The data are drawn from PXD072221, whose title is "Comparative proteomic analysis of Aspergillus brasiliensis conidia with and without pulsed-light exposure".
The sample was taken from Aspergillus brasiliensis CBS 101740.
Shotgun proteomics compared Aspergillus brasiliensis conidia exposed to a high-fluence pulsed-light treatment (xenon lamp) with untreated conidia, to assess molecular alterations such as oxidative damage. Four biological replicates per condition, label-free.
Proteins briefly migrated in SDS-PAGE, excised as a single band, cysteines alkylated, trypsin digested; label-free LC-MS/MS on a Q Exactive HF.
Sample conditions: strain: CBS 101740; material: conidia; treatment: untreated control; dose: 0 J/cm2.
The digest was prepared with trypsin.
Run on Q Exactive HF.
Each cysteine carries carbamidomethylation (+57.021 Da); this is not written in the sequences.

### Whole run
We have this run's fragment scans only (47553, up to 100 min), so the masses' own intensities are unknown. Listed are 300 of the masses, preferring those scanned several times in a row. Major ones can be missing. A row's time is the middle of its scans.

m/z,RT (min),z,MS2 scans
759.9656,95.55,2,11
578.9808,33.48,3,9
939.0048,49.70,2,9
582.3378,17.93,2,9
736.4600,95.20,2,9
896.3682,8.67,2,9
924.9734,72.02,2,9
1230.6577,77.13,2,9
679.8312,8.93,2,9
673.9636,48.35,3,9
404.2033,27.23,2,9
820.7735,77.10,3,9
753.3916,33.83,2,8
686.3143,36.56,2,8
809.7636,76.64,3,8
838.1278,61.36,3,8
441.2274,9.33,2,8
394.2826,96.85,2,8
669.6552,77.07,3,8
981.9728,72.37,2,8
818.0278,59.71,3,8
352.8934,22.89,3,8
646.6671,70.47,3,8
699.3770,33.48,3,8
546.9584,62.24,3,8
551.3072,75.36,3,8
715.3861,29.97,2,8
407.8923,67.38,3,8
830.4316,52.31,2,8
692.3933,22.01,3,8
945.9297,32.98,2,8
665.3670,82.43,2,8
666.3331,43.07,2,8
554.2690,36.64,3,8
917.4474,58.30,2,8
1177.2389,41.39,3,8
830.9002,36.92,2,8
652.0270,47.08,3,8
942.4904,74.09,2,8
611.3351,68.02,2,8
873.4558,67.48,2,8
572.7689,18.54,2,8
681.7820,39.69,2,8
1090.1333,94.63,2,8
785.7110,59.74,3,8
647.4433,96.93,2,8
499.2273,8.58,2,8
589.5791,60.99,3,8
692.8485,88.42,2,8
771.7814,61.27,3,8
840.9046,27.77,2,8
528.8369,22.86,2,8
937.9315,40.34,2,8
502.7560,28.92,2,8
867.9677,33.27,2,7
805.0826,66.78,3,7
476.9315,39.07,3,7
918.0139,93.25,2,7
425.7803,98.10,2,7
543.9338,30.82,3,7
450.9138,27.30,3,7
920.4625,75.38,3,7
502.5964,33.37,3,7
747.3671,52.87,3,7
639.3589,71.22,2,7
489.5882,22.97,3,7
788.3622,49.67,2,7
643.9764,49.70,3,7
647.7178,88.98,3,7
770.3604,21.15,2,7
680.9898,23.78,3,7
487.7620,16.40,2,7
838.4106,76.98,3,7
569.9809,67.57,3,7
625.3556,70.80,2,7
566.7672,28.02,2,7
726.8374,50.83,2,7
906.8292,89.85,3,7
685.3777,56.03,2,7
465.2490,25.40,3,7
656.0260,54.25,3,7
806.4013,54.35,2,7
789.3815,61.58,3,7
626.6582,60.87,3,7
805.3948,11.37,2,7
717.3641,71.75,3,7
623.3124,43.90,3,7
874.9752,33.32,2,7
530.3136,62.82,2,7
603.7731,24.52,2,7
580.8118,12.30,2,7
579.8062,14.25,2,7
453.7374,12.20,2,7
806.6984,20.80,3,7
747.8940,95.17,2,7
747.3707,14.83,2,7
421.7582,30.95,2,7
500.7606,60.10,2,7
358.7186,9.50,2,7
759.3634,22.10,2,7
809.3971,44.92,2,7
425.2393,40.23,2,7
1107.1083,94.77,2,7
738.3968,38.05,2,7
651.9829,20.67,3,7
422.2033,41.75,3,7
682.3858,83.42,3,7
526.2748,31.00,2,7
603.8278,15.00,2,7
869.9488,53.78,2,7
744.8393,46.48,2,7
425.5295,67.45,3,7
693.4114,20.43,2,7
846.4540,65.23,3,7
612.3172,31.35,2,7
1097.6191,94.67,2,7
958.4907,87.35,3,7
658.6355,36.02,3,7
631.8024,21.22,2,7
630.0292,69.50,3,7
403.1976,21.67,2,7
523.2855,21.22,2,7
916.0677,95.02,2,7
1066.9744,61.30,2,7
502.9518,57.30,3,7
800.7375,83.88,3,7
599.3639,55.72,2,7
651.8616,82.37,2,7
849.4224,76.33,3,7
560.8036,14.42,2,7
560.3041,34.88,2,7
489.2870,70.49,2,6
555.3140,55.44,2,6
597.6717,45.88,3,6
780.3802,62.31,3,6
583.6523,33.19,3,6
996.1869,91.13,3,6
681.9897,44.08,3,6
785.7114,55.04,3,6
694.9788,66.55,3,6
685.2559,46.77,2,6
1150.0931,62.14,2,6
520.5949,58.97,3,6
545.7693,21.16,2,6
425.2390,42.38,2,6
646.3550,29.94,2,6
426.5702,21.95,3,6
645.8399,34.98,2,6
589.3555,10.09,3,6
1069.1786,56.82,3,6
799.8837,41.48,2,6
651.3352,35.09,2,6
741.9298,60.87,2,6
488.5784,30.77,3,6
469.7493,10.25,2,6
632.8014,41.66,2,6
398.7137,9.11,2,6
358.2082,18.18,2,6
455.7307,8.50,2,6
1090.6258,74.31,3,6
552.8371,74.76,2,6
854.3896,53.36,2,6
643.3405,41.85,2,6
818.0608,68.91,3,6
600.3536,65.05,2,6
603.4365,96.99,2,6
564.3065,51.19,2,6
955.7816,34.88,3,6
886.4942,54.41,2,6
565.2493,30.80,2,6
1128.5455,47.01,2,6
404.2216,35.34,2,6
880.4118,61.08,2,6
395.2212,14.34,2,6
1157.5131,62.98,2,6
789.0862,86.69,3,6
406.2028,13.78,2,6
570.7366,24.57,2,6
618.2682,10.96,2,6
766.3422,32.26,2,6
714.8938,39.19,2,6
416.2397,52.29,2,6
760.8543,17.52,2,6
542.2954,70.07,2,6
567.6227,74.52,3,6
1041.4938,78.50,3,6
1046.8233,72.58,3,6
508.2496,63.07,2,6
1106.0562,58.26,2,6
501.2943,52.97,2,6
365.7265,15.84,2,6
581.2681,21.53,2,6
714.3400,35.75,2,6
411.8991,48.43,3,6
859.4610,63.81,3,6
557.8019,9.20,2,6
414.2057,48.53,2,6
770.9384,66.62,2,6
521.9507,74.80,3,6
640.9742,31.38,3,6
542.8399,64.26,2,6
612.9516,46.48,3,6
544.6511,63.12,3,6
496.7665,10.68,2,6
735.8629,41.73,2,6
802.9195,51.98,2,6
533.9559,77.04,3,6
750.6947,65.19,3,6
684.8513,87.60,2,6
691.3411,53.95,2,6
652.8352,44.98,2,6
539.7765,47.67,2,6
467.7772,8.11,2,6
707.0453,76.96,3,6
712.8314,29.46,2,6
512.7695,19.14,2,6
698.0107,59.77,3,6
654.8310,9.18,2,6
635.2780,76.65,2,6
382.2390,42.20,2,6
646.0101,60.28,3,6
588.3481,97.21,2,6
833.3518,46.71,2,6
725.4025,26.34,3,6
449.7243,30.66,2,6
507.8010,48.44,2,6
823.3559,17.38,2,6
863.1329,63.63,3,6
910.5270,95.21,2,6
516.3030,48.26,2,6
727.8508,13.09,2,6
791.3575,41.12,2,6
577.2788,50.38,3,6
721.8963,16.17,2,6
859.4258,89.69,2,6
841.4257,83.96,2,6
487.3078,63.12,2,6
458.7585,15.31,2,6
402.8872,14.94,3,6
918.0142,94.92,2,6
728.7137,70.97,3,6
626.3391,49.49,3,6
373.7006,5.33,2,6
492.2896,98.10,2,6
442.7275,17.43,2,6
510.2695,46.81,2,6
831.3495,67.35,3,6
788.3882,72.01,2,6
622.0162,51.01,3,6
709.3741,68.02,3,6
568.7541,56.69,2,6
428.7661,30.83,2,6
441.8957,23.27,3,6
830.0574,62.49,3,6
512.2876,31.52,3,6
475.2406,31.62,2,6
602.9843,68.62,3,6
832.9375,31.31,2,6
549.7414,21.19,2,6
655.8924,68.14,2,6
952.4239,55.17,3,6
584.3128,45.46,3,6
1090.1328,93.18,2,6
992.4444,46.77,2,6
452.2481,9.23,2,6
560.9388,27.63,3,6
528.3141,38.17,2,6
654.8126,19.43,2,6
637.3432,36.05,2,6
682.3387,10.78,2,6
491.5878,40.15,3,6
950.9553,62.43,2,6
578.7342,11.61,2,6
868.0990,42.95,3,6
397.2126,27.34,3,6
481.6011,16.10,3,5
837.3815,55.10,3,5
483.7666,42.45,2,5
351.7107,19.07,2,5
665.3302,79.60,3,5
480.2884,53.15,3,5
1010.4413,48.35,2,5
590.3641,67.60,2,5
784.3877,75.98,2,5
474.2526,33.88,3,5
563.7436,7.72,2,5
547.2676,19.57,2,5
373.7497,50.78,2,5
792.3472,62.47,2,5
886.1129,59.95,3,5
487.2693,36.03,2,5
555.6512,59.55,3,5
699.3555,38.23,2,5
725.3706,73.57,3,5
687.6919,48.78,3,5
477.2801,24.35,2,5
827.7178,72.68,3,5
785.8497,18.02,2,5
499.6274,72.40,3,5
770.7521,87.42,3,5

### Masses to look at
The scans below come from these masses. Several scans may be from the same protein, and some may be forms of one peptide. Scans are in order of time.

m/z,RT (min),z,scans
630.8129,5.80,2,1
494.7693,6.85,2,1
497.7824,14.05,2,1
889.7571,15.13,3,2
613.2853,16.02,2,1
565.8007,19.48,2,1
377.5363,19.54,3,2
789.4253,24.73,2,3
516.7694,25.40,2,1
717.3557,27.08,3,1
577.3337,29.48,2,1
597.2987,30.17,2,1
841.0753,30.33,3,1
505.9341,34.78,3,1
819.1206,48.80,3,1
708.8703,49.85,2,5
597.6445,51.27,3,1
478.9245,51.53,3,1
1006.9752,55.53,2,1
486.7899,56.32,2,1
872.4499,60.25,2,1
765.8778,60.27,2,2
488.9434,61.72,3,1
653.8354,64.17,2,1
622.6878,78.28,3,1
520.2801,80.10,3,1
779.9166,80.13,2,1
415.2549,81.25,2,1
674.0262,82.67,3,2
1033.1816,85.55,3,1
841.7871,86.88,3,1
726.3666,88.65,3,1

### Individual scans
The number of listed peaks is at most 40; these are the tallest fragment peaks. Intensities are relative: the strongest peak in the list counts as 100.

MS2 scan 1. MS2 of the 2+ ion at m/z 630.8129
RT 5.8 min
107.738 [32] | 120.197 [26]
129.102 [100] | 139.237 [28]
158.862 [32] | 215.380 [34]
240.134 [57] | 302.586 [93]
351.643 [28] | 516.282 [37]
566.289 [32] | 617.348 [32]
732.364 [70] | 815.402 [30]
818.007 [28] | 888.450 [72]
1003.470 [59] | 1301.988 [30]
Best match: EKDGVDTGGQVR
Reliability: almost certain
Source protein: Imidazole glycerol phosphate synthase hisHF (ASPBRDRAFT_662864, A0A1L9UUI2)
Identified fragments: 516.282 is y5 | 617.348 is y6 | 732.364 is y7 | 888.450 is y9 | 1003.470 is y10 | 566.289 is y11++ | 240.134 is b2-H2O

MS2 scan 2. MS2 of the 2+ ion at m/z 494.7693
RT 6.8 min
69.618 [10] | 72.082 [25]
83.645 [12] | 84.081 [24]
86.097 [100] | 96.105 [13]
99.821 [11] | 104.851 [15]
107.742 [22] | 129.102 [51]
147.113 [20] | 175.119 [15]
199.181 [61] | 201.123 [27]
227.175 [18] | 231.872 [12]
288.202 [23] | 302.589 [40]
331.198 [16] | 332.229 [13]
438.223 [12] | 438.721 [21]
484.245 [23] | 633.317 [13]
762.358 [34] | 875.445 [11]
Best match: LLEADDGKK
Reliability: almost certain
Source protein: Structural maintenance of chromosomes protein (ASPBRDRAFT_51403, A0A1L9UVQ4)
Identified fragments: 147.113 is y1 | 332.229 is y3 | 633.317 is y6 | 762.358 is y7 | 875.445 is y8 | 438.223 is y8++ | 227.175 is b2 | 129.102 is y1-H2O | 199.181 is a2 | 84.081 is imm(K-NH3) | 86.097 is imm(L/I)

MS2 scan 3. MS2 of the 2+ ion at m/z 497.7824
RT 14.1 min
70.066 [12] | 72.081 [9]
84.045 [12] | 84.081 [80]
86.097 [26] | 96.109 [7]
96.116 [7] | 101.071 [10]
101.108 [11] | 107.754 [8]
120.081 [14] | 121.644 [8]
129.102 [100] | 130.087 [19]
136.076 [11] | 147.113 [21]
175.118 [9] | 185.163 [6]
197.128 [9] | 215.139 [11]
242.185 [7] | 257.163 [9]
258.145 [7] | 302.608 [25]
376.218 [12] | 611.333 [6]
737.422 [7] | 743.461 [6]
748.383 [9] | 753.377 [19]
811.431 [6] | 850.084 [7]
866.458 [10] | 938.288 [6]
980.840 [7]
Best match: KLEFTTQK
Reliability: almost certain
Source protein: Structural maintenance of chromosomes protein (ASPBRDRAFT_51403, A0A1L9UVQ4)
Identified fragments: 147.113 is y1 | 376.218 is y3 | 753.377 is y6 | 866.458 is y7 | 242.185 is b2 | 129.102 is y1-H2O | 130.087 is y1-NH3 | 257.163 is y2-H2O | 258.145 is y2-NH3 | 101.108 is a1 | 84.045 is imm(E-H2O) | 84.081 is imm(K-NH3) | 86.097 is imm(L/I) | 101.071 is imm(Q) | 120.081 is imm(F)

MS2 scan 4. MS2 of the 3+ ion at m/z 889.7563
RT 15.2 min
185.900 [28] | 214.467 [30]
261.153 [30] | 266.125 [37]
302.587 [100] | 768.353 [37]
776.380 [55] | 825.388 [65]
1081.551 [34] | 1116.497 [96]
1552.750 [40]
Best match: HQGLASSSYNAPGQSTAGPHSSNVANK
Reliability: about even
Source protein: Cell surface protein (ASPBRDRAFT_190547, A0A1L9UZV7), if the peptide is right
Identified fragments: 261.153 is y2 | 1081.551 is y11 | 776.380 is y16++ | 266.125 is b2 | 768.353 is b8 | 1116.497 is b11

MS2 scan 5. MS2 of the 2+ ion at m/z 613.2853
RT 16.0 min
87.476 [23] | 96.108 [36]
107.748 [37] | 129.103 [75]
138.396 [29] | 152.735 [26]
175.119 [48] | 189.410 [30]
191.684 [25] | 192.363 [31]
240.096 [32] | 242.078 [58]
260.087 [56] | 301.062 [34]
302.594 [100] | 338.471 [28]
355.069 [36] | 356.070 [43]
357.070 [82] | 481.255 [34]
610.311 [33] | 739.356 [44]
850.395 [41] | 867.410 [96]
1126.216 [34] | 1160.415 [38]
Best match: DSGVQECFKR
Reliability: almost certain
Source protein: Guanine nucleotide-binding protein subunit alpha (ASPBRDRAFT_509360, A0A1L9UPM5)
Identified fragments: 175.119 is y1 | 610.311 is y4 | 739.356 is y5 | 867.410 is y6 | 260.087 is b3 | 850.395 is y6-NH3 | 242.078 is b3-H2O

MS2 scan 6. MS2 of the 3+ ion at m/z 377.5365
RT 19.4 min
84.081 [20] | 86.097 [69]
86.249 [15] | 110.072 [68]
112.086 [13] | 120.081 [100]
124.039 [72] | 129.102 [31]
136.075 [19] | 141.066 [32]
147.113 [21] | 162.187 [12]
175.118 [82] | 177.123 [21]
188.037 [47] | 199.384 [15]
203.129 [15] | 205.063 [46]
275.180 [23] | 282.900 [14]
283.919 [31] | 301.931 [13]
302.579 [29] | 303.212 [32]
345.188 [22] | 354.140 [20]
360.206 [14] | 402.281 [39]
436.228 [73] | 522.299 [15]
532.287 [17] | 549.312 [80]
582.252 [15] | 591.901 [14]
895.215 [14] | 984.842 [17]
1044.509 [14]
Best match: HSELDFVKR
Reliability: almost certain
Source protein: Structural maintenance of chromosomes protein (ASPBRDRAFT_51403, A0A1L9UVQ4)
Identified fragments: 175.118 is y1 | 303.212 is y2 | 402.281 is y3 | 275.180 is y4++ | 354.140 is b3 | 582.252 is b5 | 84.081 is imm(K-NH3) | 86.097 is imm(L/I) | 110.072 is imm(H) | 112.086 is imm(R-NH3) | 120.081 is imm(F)

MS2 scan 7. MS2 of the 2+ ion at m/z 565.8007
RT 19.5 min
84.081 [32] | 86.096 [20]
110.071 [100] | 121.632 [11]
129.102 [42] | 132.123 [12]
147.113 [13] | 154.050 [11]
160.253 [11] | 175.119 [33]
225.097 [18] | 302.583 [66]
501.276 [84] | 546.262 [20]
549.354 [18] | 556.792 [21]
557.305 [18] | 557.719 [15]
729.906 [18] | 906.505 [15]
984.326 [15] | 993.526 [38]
Best match: HSELDFVKR
Reliability: almost certain
Source protein: Structural maintenance of chromosomes protein (ASPBRDRAFT_51403, A0A1L9UVQ4)
Identified fragments: 175.119 is y1 | 549.354 is y4 | 906.505 is y7 | 993.526 is y8 | 225.097 is b2 | 556.792 is p-H2O++ | 84.081 is imm(K-NH3) | 86.096 is imm(L/I) | 110.071 is imm(H)

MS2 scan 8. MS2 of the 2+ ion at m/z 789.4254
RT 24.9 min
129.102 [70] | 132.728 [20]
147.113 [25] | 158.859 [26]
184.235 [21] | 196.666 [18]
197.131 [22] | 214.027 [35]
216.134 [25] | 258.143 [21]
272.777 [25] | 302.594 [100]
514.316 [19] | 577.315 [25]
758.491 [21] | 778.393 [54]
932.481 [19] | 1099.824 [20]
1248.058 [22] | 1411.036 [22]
Best match: not identified

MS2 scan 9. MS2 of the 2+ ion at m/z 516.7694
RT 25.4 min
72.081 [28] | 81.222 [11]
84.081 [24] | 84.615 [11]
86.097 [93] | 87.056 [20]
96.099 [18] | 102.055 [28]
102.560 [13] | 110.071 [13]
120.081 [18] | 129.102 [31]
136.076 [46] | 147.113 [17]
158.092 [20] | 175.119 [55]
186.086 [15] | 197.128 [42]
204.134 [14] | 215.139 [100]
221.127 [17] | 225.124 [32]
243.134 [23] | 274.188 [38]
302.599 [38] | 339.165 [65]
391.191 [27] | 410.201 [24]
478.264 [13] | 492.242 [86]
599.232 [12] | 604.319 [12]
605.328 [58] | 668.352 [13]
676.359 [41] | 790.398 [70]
Best match: ELNALTSER
Reliability: almost certain
Source protein: Structural maintenance of chromosomes protein (ASPBRDRAFT_51403, A0A1L9UVQ4)
Identified fragments: 175.119 is y1 | 391.191 is y3 | 492.242 is y4 | 605.328 is y5 | 676.359 is y6 | 790.398 is y7 | 243.134 is b2 | 158.092 is y1-NH3 | 225.124 is b2-H2O | 339.165 is b3-H2O | 410.201 is b4-H2O | 102.055 is a1 | 215.139 is a2 | 186.086 is int. NA | 86.097 is imm(L/I) | 87.056 is imm(N)

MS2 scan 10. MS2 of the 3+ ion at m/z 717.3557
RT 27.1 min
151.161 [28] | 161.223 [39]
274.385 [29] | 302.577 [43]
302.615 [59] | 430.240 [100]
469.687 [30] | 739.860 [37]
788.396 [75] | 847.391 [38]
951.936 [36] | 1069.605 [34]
Best match: GIDTSTPPPASPVRDNDPSAR
Reliability: about even
Source protein: Polarized growth protein Boi2 (ASPBRDRAFT_29732, A0A1L9UMJ0), if the peptide is right
Identified fragments: 430.240 is y4 | 739.860 is y14++ | 788.396 is y15++

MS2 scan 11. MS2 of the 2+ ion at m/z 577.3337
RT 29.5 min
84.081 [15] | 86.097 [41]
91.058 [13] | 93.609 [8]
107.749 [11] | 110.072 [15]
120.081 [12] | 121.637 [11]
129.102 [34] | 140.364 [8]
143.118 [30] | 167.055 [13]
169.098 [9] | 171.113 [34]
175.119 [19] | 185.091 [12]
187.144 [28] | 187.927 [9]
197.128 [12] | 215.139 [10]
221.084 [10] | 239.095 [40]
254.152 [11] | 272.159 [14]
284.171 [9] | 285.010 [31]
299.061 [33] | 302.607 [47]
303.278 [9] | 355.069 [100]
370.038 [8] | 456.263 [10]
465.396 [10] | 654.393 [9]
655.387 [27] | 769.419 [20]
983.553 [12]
Best match: AVTLDGTVIHK
Reliability: almost certain
Source protein: Structural maintenance of chromosomes protein (ASPBRDRAFT_51403, A0A1L9UVQ4)
Identified fragments: 284.171 is y2 | 654.393 is y6 | 769.419 is y7 | 983.553 is y9 | 171.113 is b2 | 272.159 is b3 | 129.102 is y1-H2O | 254.152 is b3-H2O | 143.118 is a2 | 84.081 is imm(K-NH3) | 86.097 is imm(L/I) | 110.072 is imm(H)

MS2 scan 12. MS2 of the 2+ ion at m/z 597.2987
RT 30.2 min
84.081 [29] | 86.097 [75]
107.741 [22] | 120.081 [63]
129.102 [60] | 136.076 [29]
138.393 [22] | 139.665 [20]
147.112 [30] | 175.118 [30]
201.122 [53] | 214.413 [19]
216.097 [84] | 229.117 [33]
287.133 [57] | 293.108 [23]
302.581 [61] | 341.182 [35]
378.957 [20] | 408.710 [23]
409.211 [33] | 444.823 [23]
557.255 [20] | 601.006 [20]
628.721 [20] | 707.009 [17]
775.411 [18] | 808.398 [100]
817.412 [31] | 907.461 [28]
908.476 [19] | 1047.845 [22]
Best match: TNAVGVNEFSR
Reliability: almost certain
Source protein: Protein CFT1 (ASPBRDRAFT_567132, A0A1L9UIQ7)
Identified fragments: 175.118 is y1 | 409.211 is y3 | 808.398 is y7 | 907.461 is y8 | 216.097 is b2 | 287.133 is b3 | 120.081 is imm(F)

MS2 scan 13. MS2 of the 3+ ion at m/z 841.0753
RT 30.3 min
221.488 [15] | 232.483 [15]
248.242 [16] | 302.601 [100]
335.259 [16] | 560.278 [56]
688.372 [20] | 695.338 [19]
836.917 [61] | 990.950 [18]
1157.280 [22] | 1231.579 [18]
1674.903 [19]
Best match: LQAFM[+15.9949]NQPAGGNADTSTLKPSNSR
Reliability: about even
Source protein: Splicing factor U2AF subunit (ASPBRDRAFT_42089, A0A1L9UL63), if the peptide is right
Identified fragments: 560.278 is y5 | 688.372 is y6 | 836.917 is y17++

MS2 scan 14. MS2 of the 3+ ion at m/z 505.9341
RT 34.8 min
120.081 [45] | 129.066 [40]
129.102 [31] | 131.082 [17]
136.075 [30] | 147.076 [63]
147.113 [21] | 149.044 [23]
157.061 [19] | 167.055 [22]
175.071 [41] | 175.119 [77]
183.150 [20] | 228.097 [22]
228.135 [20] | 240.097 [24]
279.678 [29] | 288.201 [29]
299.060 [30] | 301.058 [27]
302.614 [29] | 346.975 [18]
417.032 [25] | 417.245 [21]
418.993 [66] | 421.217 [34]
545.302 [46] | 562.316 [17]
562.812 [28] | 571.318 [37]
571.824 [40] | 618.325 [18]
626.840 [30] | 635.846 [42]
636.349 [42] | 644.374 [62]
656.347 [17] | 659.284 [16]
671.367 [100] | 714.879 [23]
Best match: SSAEQLNLDNLRR
Reliability: almost certain
Source protein: Structural maintenance of chromosomes protein (ASPBRDRAFT_51403, A0A1L9UVQ4)
Identified fragments: 175.119 is y1 | 279.678 is y4++ | 571.318 is y9++ | 635.846 is y10++ | 671.367 is y11++ | 714.879 is y12++ | 175.071 is b2 | 656.347 is y5-NH3 | 562.316 is y9-H2O++ | 562.812 is y9-NH3++ | 626.840 is y10-H2O++ | 157.061 is b2-H2O | 228.097 is b3-H2O | 147.076 is a2 | 228.135 is int. LN | 571.824 is y9++ isotope | 636.349 is y10++ isotope

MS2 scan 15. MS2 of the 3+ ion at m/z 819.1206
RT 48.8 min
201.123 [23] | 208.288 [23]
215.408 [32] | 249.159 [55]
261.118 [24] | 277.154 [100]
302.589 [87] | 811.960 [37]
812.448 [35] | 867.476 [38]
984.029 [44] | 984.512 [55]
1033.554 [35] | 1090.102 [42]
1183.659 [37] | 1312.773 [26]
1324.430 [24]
Best match: YLIVTDQPVDKPLKIEETTPR
Reliability: highly likely
Source protein: DUF1682 domain protein (ASPBRDRAFT_126970, A0A1L9UGQ9)
Identified fragments: 1183.659 is y10 | 811.960 is y14++ | 984.029 is y17++ | 1033.554 is y18++ | 1090.102 is y19++ | 277.154 is b2 | 867.476 is y15-NH3++ | 249.159 is a2 | 201.123 is int. VT

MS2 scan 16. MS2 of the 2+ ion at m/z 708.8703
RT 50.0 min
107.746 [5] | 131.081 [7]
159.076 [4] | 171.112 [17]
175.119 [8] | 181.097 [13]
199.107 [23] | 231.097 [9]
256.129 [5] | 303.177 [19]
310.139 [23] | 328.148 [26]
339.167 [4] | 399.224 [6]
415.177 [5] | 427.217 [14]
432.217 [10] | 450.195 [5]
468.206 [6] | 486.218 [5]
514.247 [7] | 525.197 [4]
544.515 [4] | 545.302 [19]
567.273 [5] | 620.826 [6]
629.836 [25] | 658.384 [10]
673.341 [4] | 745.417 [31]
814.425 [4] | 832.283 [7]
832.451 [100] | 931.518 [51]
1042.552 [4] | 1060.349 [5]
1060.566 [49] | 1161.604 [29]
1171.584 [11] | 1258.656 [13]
Best match: LNEERRMIAER
Reliability: less likely
Source protein: Uncharacterized protein (ASPBRDRAFT_27747, A0A1L9USP1), if the peptide is right
Identified fragments: 175.119 is y1 | 931.518 is y7 | 1060.566 is y8 | 486.218 is b4 | 1042.552 is b8 | 339.167 is b3-H2O | 468.206 is b4-H2O

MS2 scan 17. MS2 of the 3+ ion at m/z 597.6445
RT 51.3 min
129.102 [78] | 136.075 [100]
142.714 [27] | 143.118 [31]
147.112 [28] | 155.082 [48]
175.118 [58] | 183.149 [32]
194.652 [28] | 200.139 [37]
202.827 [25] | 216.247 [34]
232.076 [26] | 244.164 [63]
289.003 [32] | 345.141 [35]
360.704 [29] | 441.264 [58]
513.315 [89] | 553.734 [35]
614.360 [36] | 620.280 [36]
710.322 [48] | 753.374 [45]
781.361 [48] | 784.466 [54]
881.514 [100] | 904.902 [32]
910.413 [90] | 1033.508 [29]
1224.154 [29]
Best match: DRFGAYAEPGLTPLQR
Reliability: highly likely
Source protein: VHS domain-containing protein (ASPBRDRAFT_197392, A0A1L9UGE6)
Identified fragments: 175.118 is y1 | 513.315 is y4 | 614.360 is y5 | 784.466 is y7 | 881.514 is y8 | 441.264 is y8++ | 710.322 is b6 | 781.361 is b7 | 910.413 is b8 | 155.082 is int. PG | 136.075 is imm(Y)

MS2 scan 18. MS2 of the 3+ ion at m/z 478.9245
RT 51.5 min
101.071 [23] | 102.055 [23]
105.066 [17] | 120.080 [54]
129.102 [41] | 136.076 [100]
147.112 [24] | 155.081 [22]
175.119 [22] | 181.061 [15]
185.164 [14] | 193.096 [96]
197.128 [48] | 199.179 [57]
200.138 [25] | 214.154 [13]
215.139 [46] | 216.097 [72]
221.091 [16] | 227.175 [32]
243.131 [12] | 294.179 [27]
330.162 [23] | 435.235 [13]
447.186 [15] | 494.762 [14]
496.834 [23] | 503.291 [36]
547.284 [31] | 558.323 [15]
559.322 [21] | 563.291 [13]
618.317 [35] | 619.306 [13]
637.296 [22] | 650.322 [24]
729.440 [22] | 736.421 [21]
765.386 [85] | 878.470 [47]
Best match: ELVSQIFDEARK
Reliability: almost certain
Source protein: ATP-dependent RNA helicase DED1 (ASPBRDRAFT_127254, A0A1L9UHY0)
Identified fragments: 147.112 is y1 | 503.291 is y4 | 618.317 is y5 | 765.386 is y6 | 878.470 is y7 | 547.284 is y9++ | 243.131 is b2 | 129.102 is y1-H2O | 494.762 is y8-H2O++ | 102.055 is a1 | 215.139 is a2 | 101.071 is imm(Q) | 120.080 is imm(F)

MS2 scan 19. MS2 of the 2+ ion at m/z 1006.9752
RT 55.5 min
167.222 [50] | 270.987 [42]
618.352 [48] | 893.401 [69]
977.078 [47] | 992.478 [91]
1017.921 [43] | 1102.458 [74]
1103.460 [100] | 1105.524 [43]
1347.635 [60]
Best match: AISYACGNAIVCDDLATAK
Reliability: about even
Source protein: Structural maintenance of chromosomes protein (ASPBRDRAFT_51403, A0A1L9UVQ4), if the peptide is right
Identified fragments: 618.352 is y6 | 893.401 is y8 | 992.478 is y9 | 1347.635 is y13

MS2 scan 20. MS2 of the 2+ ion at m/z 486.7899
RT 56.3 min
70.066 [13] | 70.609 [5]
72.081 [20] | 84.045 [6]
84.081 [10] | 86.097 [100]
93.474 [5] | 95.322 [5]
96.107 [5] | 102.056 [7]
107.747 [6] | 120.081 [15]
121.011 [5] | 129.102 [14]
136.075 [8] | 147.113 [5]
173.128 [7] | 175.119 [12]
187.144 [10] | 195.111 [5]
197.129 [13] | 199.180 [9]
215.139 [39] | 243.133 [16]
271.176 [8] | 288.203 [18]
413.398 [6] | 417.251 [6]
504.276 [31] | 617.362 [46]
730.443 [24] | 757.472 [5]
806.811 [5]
Best match: ELILSELR
Reliability: almost certain
Source protein: CCR4-Not complex 3'-5'-exoribonuclease subunit Ccr4 (ASPBRDRAFT_459230, A0A1L9USP2)
Identified fragments: 175.119 is y1 | 288.203 is y2 | 417.251 is y3 | 504.276 is y4 | 617.362 is y5 | 730.443 is y6 | 243.133 is b2 | 271.176 is y2-NH3 | 102.056 is a1 | 215.139 is a2 | 84.045 is imm(E-H2O) | 86.097 is imm(L/I)

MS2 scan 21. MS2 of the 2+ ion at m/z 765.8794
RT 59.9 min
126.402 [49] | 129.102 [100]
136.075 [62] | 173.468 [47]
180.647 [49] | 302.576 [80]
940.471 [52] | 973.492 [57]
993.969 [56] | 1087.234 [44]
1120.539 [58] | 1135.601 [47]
Best match: APEIM[+15.9949]LSFQSYTK
Reliability: about even
Source protein: Mitogen-activated protein kinase (ASPBRDRAFT_193299, A0A1L9US84), if the peptide is right
Identified fragments: 973.492 is y8 | 1120.539 is b10 | 129.102 is y1-H2O | 136.075 is imm(Y)

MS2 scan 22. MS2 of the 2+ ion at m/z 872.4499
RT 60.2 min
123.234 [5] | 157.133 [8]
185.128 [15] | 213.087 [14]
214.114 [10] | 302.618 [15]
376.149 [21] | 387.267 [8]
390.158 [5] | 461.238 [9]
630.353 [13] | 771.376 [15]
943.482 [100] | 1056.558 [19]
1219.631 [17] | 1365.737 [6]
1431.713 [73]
Best match: IAQPDYLPTDQDVLR
Reliability: almost certain
Source protein: Guanine nucleotide-binding protein subunit alpha (ASPBRDRAFT_509360, A0A1L9UPM5)
Identified fragments: 387.267 is y3 | 630.353 is y5 | 943.482 is y8 | 1056.558 is y9 | 1219.631 is y10 | 1431.713 is y12 | 185.128 is b2 | 771.376 is y13-H2O++ | 157.133 is a2 | 213.087 is int. PD | 376.149 is int. PDY

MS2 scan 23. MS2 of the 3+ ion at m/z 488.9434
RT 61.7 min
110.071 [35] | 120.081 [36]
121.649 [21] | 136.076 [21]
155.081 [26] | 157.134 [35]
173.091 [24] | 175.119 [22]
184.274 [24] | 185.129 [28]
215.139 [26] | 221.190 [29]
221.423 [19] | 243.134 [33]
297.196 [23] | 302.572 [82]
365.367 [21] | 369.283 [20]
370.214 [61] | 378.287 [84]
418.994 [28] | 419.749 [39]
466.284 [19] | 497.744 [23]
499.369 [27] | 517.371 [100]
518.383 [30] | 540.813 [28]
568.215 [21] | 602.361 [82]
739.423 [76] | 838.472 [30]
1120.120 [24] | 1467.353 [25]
Best match: EAALEIVHLINSR
Reliability: highly likely
Source protein: VHS domain-containing protein (ASPBRDRAFT_197392, A0A1L9UGE6)
Identified fragments: 175.119 is y1 | 602.361 is y5 | 739.423 is y6 | 370.214 is y6++ | 419.749 is y7++ | 540.813 is y9++ | 173.091 is a2 | 110.071 is imm(H)

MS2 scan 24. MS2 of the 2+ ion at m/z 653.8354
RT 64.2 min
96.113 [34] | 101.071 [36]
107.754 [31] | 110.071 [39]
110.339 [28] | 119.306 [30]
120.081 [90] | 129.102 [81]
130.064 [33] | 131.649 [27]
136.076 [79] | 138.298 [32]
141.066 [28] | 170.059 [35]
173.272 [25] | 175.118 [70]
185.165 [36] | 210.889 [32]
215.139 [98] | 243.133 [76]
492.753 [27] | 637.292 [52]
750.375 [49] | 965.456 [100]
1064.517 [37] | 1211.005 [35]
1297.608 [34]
Relative to scan 18, the neutral mass is about 128.10 Da lighter. Shared peaks include that scan's b2. Moved by the same mass: scan 18's y6 to 637.292 (y5 here), y7 to 750.375 (y6 here).
Best match: ELVSQIFDEAR
Reliability: almost certain
Source protein: ATP-dependent RNA helicase DED1 (ASPBRDRAFT_127254, A0A1L9UHY0)
Identified fragments: 175.118 is y1 | 637.292 is y5 | 750.375 is y6 | 243.133 is b2 | 215.139 is a2 | 101.071 is imm(Q) | 120.081 is imm(F)

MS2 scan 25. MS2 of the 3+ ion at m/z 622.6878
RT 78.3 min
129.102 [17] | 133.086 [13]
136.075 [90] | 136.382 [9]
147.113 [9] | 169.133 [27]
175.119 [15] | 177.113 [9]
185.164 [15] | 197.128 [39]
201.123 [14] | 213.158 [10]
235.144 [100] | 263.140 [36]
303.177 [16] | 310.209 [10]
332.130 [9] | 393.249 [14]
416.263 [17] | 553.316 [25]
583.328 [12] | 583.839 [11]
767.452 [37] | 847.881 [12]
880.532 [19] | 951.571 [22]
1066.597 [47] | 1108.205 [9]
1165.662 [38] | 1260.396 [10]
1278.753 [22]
Best match: YVEPVLVDALTIHIGAR
Reliability: almost certain
Source protein: Laccase (ASPBRDRAFT_138786, A0A1L9U321)
Identified fragments: 175.119 is y1 | 303.177 is y3 | 416.263 is y4 | 553.316 is y5 | 767.452 is y7 | 880.532 is y8 | 951.571 is y9 | 1066.597 is y10 | 1165.662 is y11 | 583.328 is y11++ | 1278.753 is y12 | 263.140 is b2 | 235.144 is a2 | 169.133 is int. PV-CO | 185.164 is int. VL-CO | 197.128 is int. PV | 213.158 is int. VL | 136.075 is imm(Y)

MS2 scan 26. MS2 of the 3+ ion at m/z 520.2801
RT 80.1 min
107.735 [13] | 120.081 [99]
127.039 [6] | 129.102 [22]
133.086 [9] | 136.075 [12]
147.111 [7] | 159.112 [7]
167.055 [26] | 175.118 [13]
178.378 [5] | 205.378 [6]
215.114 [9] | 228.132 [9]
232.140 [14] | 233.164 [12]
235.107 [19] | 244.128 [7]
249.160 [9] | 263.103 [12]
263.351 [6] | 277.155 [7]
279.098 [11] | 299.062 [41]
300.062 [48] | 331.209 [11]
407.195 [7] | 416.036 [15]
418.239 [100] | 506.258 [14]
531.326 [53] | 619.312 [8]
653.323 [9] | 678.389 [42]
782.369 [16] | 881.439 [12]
Best match: DFLKDYVFLSVGR
Reliability: almost certain
Source protein: ATP-dependent RNA helicase DED1 (ASPBRDRAFT_127254, A0A1L9UHY0)
Identified fragments: 175.118 is y1 | 232.140 is y2 | 331.209 is y3 | 418.239 is y4 | 531.326 is y5 | 678.389 is y6 | 263.103 is b2 | 619.312 is b5 | 782.369 is b6 | 881.439 is b7 | 215.114 is y2-NH3 | 244.128 is b4-NH3++ | 235.107 is a2 | 279.098 is int. DY | 407.195 is int. KDY | 506.258 is int. KDYV | 120.081 is imm(F) | 136.075 is imm(Y)

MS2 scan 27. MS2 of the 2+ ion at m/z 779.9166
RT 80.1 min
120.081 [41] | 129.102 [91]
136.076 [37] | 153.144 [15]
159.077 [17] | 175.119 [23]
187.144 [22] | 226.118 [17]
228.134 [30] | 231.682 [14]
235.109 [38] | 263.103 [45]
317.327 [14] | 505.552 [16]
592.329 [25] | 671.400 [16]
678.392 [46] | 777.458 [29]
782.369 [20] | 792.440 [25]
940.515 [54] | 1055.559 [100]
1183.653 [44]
The same neutral mass as scan 26, at another charge and at about the same time. Shared peaks include that scan's b2, b6, y1 and y6.
Best match: DFLKDYVFLSVGR
Reliability: almost certain
Source protein: ATP-dependent RNA helicase DED1 (ASPBRDRAFT_127254, A0A1L9UHY0)
Identified fragments: 175.119 is y1 | 678.392 is y6 | 777.458 is y7 | 940.515 is y8 | 1055.559 is y9 | 1183.653 is y10 | 592.329 is y10++ | 263.103 is b2 | 782.369 is b6 | 235.109 is a2 | 120.081 is imm(F) | 136.076 is imm(Y)

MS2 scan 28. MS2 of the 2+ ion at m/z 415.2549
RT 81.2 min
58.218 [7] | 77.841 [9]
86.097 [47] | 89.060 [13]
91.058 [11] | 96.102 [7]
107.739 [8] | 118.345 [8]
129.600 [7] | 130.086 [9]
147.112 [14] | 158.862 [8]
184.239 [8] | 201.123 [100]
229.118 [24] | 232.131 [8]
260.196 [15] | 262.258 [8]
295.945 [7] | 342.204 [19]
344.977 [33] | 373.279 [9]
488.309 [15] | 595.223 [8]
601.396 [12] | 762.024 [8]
Best match: DLIDLLK
Reliability: almost certain
Source protein: ATP-dependent RNA helicase DED1 (ASPBRDRAFT_127254, A0A1L9UHY0)
Identified fragments: 147.112 is y1 | 260.196 is y2 | 373.279 is y3 | 488.309 is y4 | 601.396 is y5 | 229.118 is b2 | 342.204 is b3 | 130.086 is y1-NH3 | 201.123 is a2 | 86.097 is imm(L/I)

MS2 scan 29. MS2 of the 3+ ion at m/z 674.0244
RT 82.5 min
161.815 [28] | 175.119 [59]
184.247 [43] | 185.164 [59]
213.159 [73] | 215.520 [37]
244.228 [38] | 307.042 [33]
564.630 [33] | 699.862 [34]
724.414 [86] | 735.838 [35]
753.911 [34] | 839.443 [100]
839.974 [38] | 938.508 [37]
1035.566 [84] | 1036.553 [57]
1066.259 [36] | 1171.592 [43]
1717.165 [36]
Best match: VLVGSEGNLDPVDGFVVFR as its M+1 isotope
Reliability: highly likely
Source protein: L-ascorbic acid binding protein (ASPBRDRAFT_76234, A0A1L9UFU1)
Identified fragments: 175.119 is y1 | 724.414 is y6 | 839.443 is y7 | 938.508 is y8 | 1035.566 is y9 | 213.159 is b2 | 185.164 is a2

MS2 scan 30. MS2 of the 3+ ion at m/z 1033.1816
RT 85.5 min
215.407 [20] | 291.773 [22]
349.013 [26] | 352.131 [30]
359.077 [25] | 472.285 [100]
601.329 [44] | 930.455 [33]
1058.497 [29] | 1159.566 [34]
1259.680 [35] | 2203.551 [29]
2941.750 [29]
Best match: M[+15.9949]GFLGTIAVLDINYGENLTEQAEEPSLR as its M+1 isotope
Reliability: about even
Source protein: Eukaryotic translation initiation factor 3 subunit I (TIF34, A0A1L9UVB5), if the peptide is right
Identified fragments: 472.285 is y4 | 601.329 is y5 | 1058.497 is y9 | 1159.566 is y10 | 352.131 is b3

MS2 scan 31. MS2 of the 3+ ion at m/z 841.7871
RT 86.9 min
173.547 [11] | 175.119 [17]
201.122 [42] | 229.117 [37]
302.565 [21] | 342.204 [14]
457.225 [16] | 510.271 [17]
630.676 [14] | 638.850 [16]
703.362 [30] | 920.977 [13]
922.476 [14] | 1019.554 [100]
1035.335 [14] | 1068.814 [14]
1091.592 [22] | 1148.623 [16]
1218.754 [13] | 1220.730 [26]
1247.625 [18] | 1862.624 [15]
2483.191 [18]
Best match: DLIDLLKEAHQEVPSFLESIAR
Reliability: highly likely
Source protein: ATP-dependent RNA helicase DED1 (ASPBRDRAFT_127254, A0A1L9UHY0)
Identified fragments: 175.119 is y1 | 1019.554 is y9 | 510.271 is y9++ | 920.977 is y16++ | 1091.592 is y19++ | 229.117 is b2 | 342.204 is b3 | 457.225 is b4 | 1148.623 is b10 | 638.850 is b11++ | 703.362 is b12++ | 201.122 is a2

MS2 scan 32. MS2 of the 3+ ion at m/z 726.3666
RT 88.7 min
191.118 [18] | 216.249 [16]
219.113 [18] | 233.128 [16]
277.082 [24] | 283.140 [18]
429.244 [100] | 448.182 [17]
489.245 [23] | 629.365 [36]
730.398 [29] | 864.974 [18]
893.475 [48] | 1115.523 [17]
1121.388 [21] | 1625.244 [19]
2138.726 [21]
Best match: FASFETIVEM[+15.9949]IYTSLPGQK
Reliability: highly likely
Source protein: Mitochondrial thiamine pyrophosphate carrier 1 (ASPBRDRAFT_143710, A0A1L9UVA5)
Identified fragments: 429.244 is y4 | 629.365 is y6 | 730.398 is y7 | 893.475 is y8 | 219.113 is b2 | 191.118 is a2 | 283.140 is int. PGQ

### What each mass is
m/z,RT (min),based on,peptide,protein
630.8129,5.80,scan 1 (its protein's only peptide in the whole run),EKDGVDTGGQVR,Imidazole glycerol phosphate synthase hisHF (A0A1L9UUI2) (rests on one peptide)
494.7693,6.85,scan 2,LLEADDGKK,Structural maintenance of chromosomes protein (A0A1L9UVQ4)
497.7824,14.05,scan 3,KLEFTTQK,Structural maintenance of chromosomes protein (A0A1L9UVQ4)
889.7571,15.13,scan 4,HQGLASSSYNAPGQSTAGPHSSNVANK (uncertain),"Cell surface protein (A0A1L9UZV7), if the peptide is right"
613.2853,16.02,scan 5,DSGVQECFKR,Guanine nucleotide-binding protein subunit alpha (A0A1L9UPM5)
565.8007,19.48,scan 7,HSELDFVKR,Structural maintenance of chromosomes protein (A0A1L9UVQ4)
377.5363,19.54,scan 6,HSELDFVKR,Structural maintenance of chromosomes protein (A0A1L9UVQ4)
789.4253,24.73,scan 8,unassigned,-
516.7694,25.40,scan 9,ELNALTSER,Structural maintenance of chromosomes protein (A0A1L9UVQ4)
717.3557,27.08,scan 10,GIDTSTPPPASPVRDNDPSAR (uncertain),"Polarized growth protein Boi2 (A0A1L9UMJ0), if the peptide is right"
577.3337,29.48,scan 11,AVTLDGTVIHK,Structural maintenance of chromosomes protein (A0A1L9UVQ4)
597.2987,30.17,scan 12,TNAVGVNEFSR,Protein CFT1 (A0A1L9UIQ7)
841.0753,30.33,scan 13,LQAFM[+15.9949]NQPAGGNADTSTLKPSNSR (uncertain),"Splicing factor U2AF subunit (A0A1L9UL63), if the peptide is right"
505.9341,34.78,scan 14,SSAEQLNLDNLRR,Structural maintenance of chromosomes protein (A0A1L9UVQ4)
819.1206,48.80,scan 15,YLIVTDQPVDKPLKIEETTPR,DUF1682 domain protein (A0A1L9UGQ9)
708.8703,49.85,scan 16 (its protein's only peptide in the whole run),LNEERRMIAER (only a guess),"Uncharacterized protein (A0A1L9USP1), if the peptide is right (rests on one peptide)"
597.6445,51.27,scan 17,DRFGAYAEPGLTPLQR,VHS domain-containing protein (A0A1L9UGE6)
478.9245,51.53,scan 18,ELVSQIFDEARK,ATP-dependent RNA helicase DED1 (A0A1L9UHY0)
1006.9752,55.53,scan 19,AISYACGNAIVCDDLATAK (uncertain),"Structural maintenance of chromosomes protein (A0A1L9UVQ4), if the peptide is right"
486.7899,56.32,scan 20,ELILSELR,CCR4-Not complex 3'-5'-exoribonuclease subunit Ccr4 (A0A1L9USP2)
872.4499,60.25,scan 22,IAQPDYLPTDQDVLR,Guanine nucleotide-binding protein subunit alpha (A0A1L9UPM5)
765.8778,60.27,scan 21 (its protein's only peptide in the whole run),APEIM[+15.9949]LSFQSYTK (uncertain),"Mitogen-activated protein kinase (A0A1L9US84), if the peptide is right (rests on one peptide)"
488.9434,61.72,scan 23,EAALEIVHLINSR,VHS domain-containing protein (A0A1L9UGE6)
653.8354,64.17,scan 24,ELVSQIFDEAR,ATP-dependent RNA helicase DED1 (A0A1L9UHY0)
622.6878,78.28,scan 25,YVEPVLVDALTIHIGAR,Laccase (A0A1L9U321)
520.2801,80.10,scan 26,DFLKDYVFLSVGR,ATP-dependent RNA helicase DED1 (A0A1L9UHY0)
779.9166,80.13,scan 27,DFLKDYVFLSVGR,ATP-dependent RNA helicase DED1 (A0A1L9UHY0)
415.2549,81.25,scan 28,DLIDLLK,ATP-dependent RNA helicase DED1 (A0A1L9UHY0)
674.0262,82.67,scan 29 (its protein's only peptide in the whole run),VLVGSEGNLDPVDGFVVFR as its M+1 isotope,L-ascorbic acid binding protein (A0A1L9UFU1) (rests on one peptide)
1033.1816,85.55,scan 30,M[+15.9949]GFLGTIAVLDINYGENLTEQAEEPSLR as its M+1 isotope (uncertain),"TIF34, if the peptide is right"
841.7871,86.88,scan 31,DLIDLLKEAHQEVPSFLESIAR,ATP-dependent RNA helicase DED1 (A0A1L9UHY0)
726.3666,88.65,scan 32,FASFETIVEM[+15.9949]IYTSLPGQK,Mitochondrial thiamine pyrophosphate carrier 1 (A0A1L9UVA5)

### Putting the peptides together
- Scans 2, 3, 6, 7, 9, 11 and 14: 6 peptides of Structural maintenance of chromosomes protein (ASPBRDRAFT_51403, A0A1L9UVQ4). These scans cover residues 422-434, 491-499, 520-528, 673-683, 764-772 and 840-847 of its 1263 residues. Scan 19 may belong here too.
- Scans 5 and 22: 2 peptides of Guanine nucleotide-binding protein subunit alpha (ASPBRDRAFT_509360, A0A1L9UPM5). These scans cover residues 133-142 and 162-176 of its 353 residues.
- Scans 17 and 23: 2 peptides of VHS domain-containing protein (ASPBRDRAFT_197392, A0A1L9UGE6). These scans cover residues 5-20 and 55-67 of its 642 residues.
- Scans 18, 24, 26, 27, 28 and 31: 5 peptides of ATP-dependent RNA helicase DED1 (ASPBRDRAFT_127254, A0A1L9UHY0). These scans cover residues 283-294, 401-413 and 561-582 of its 678 residues.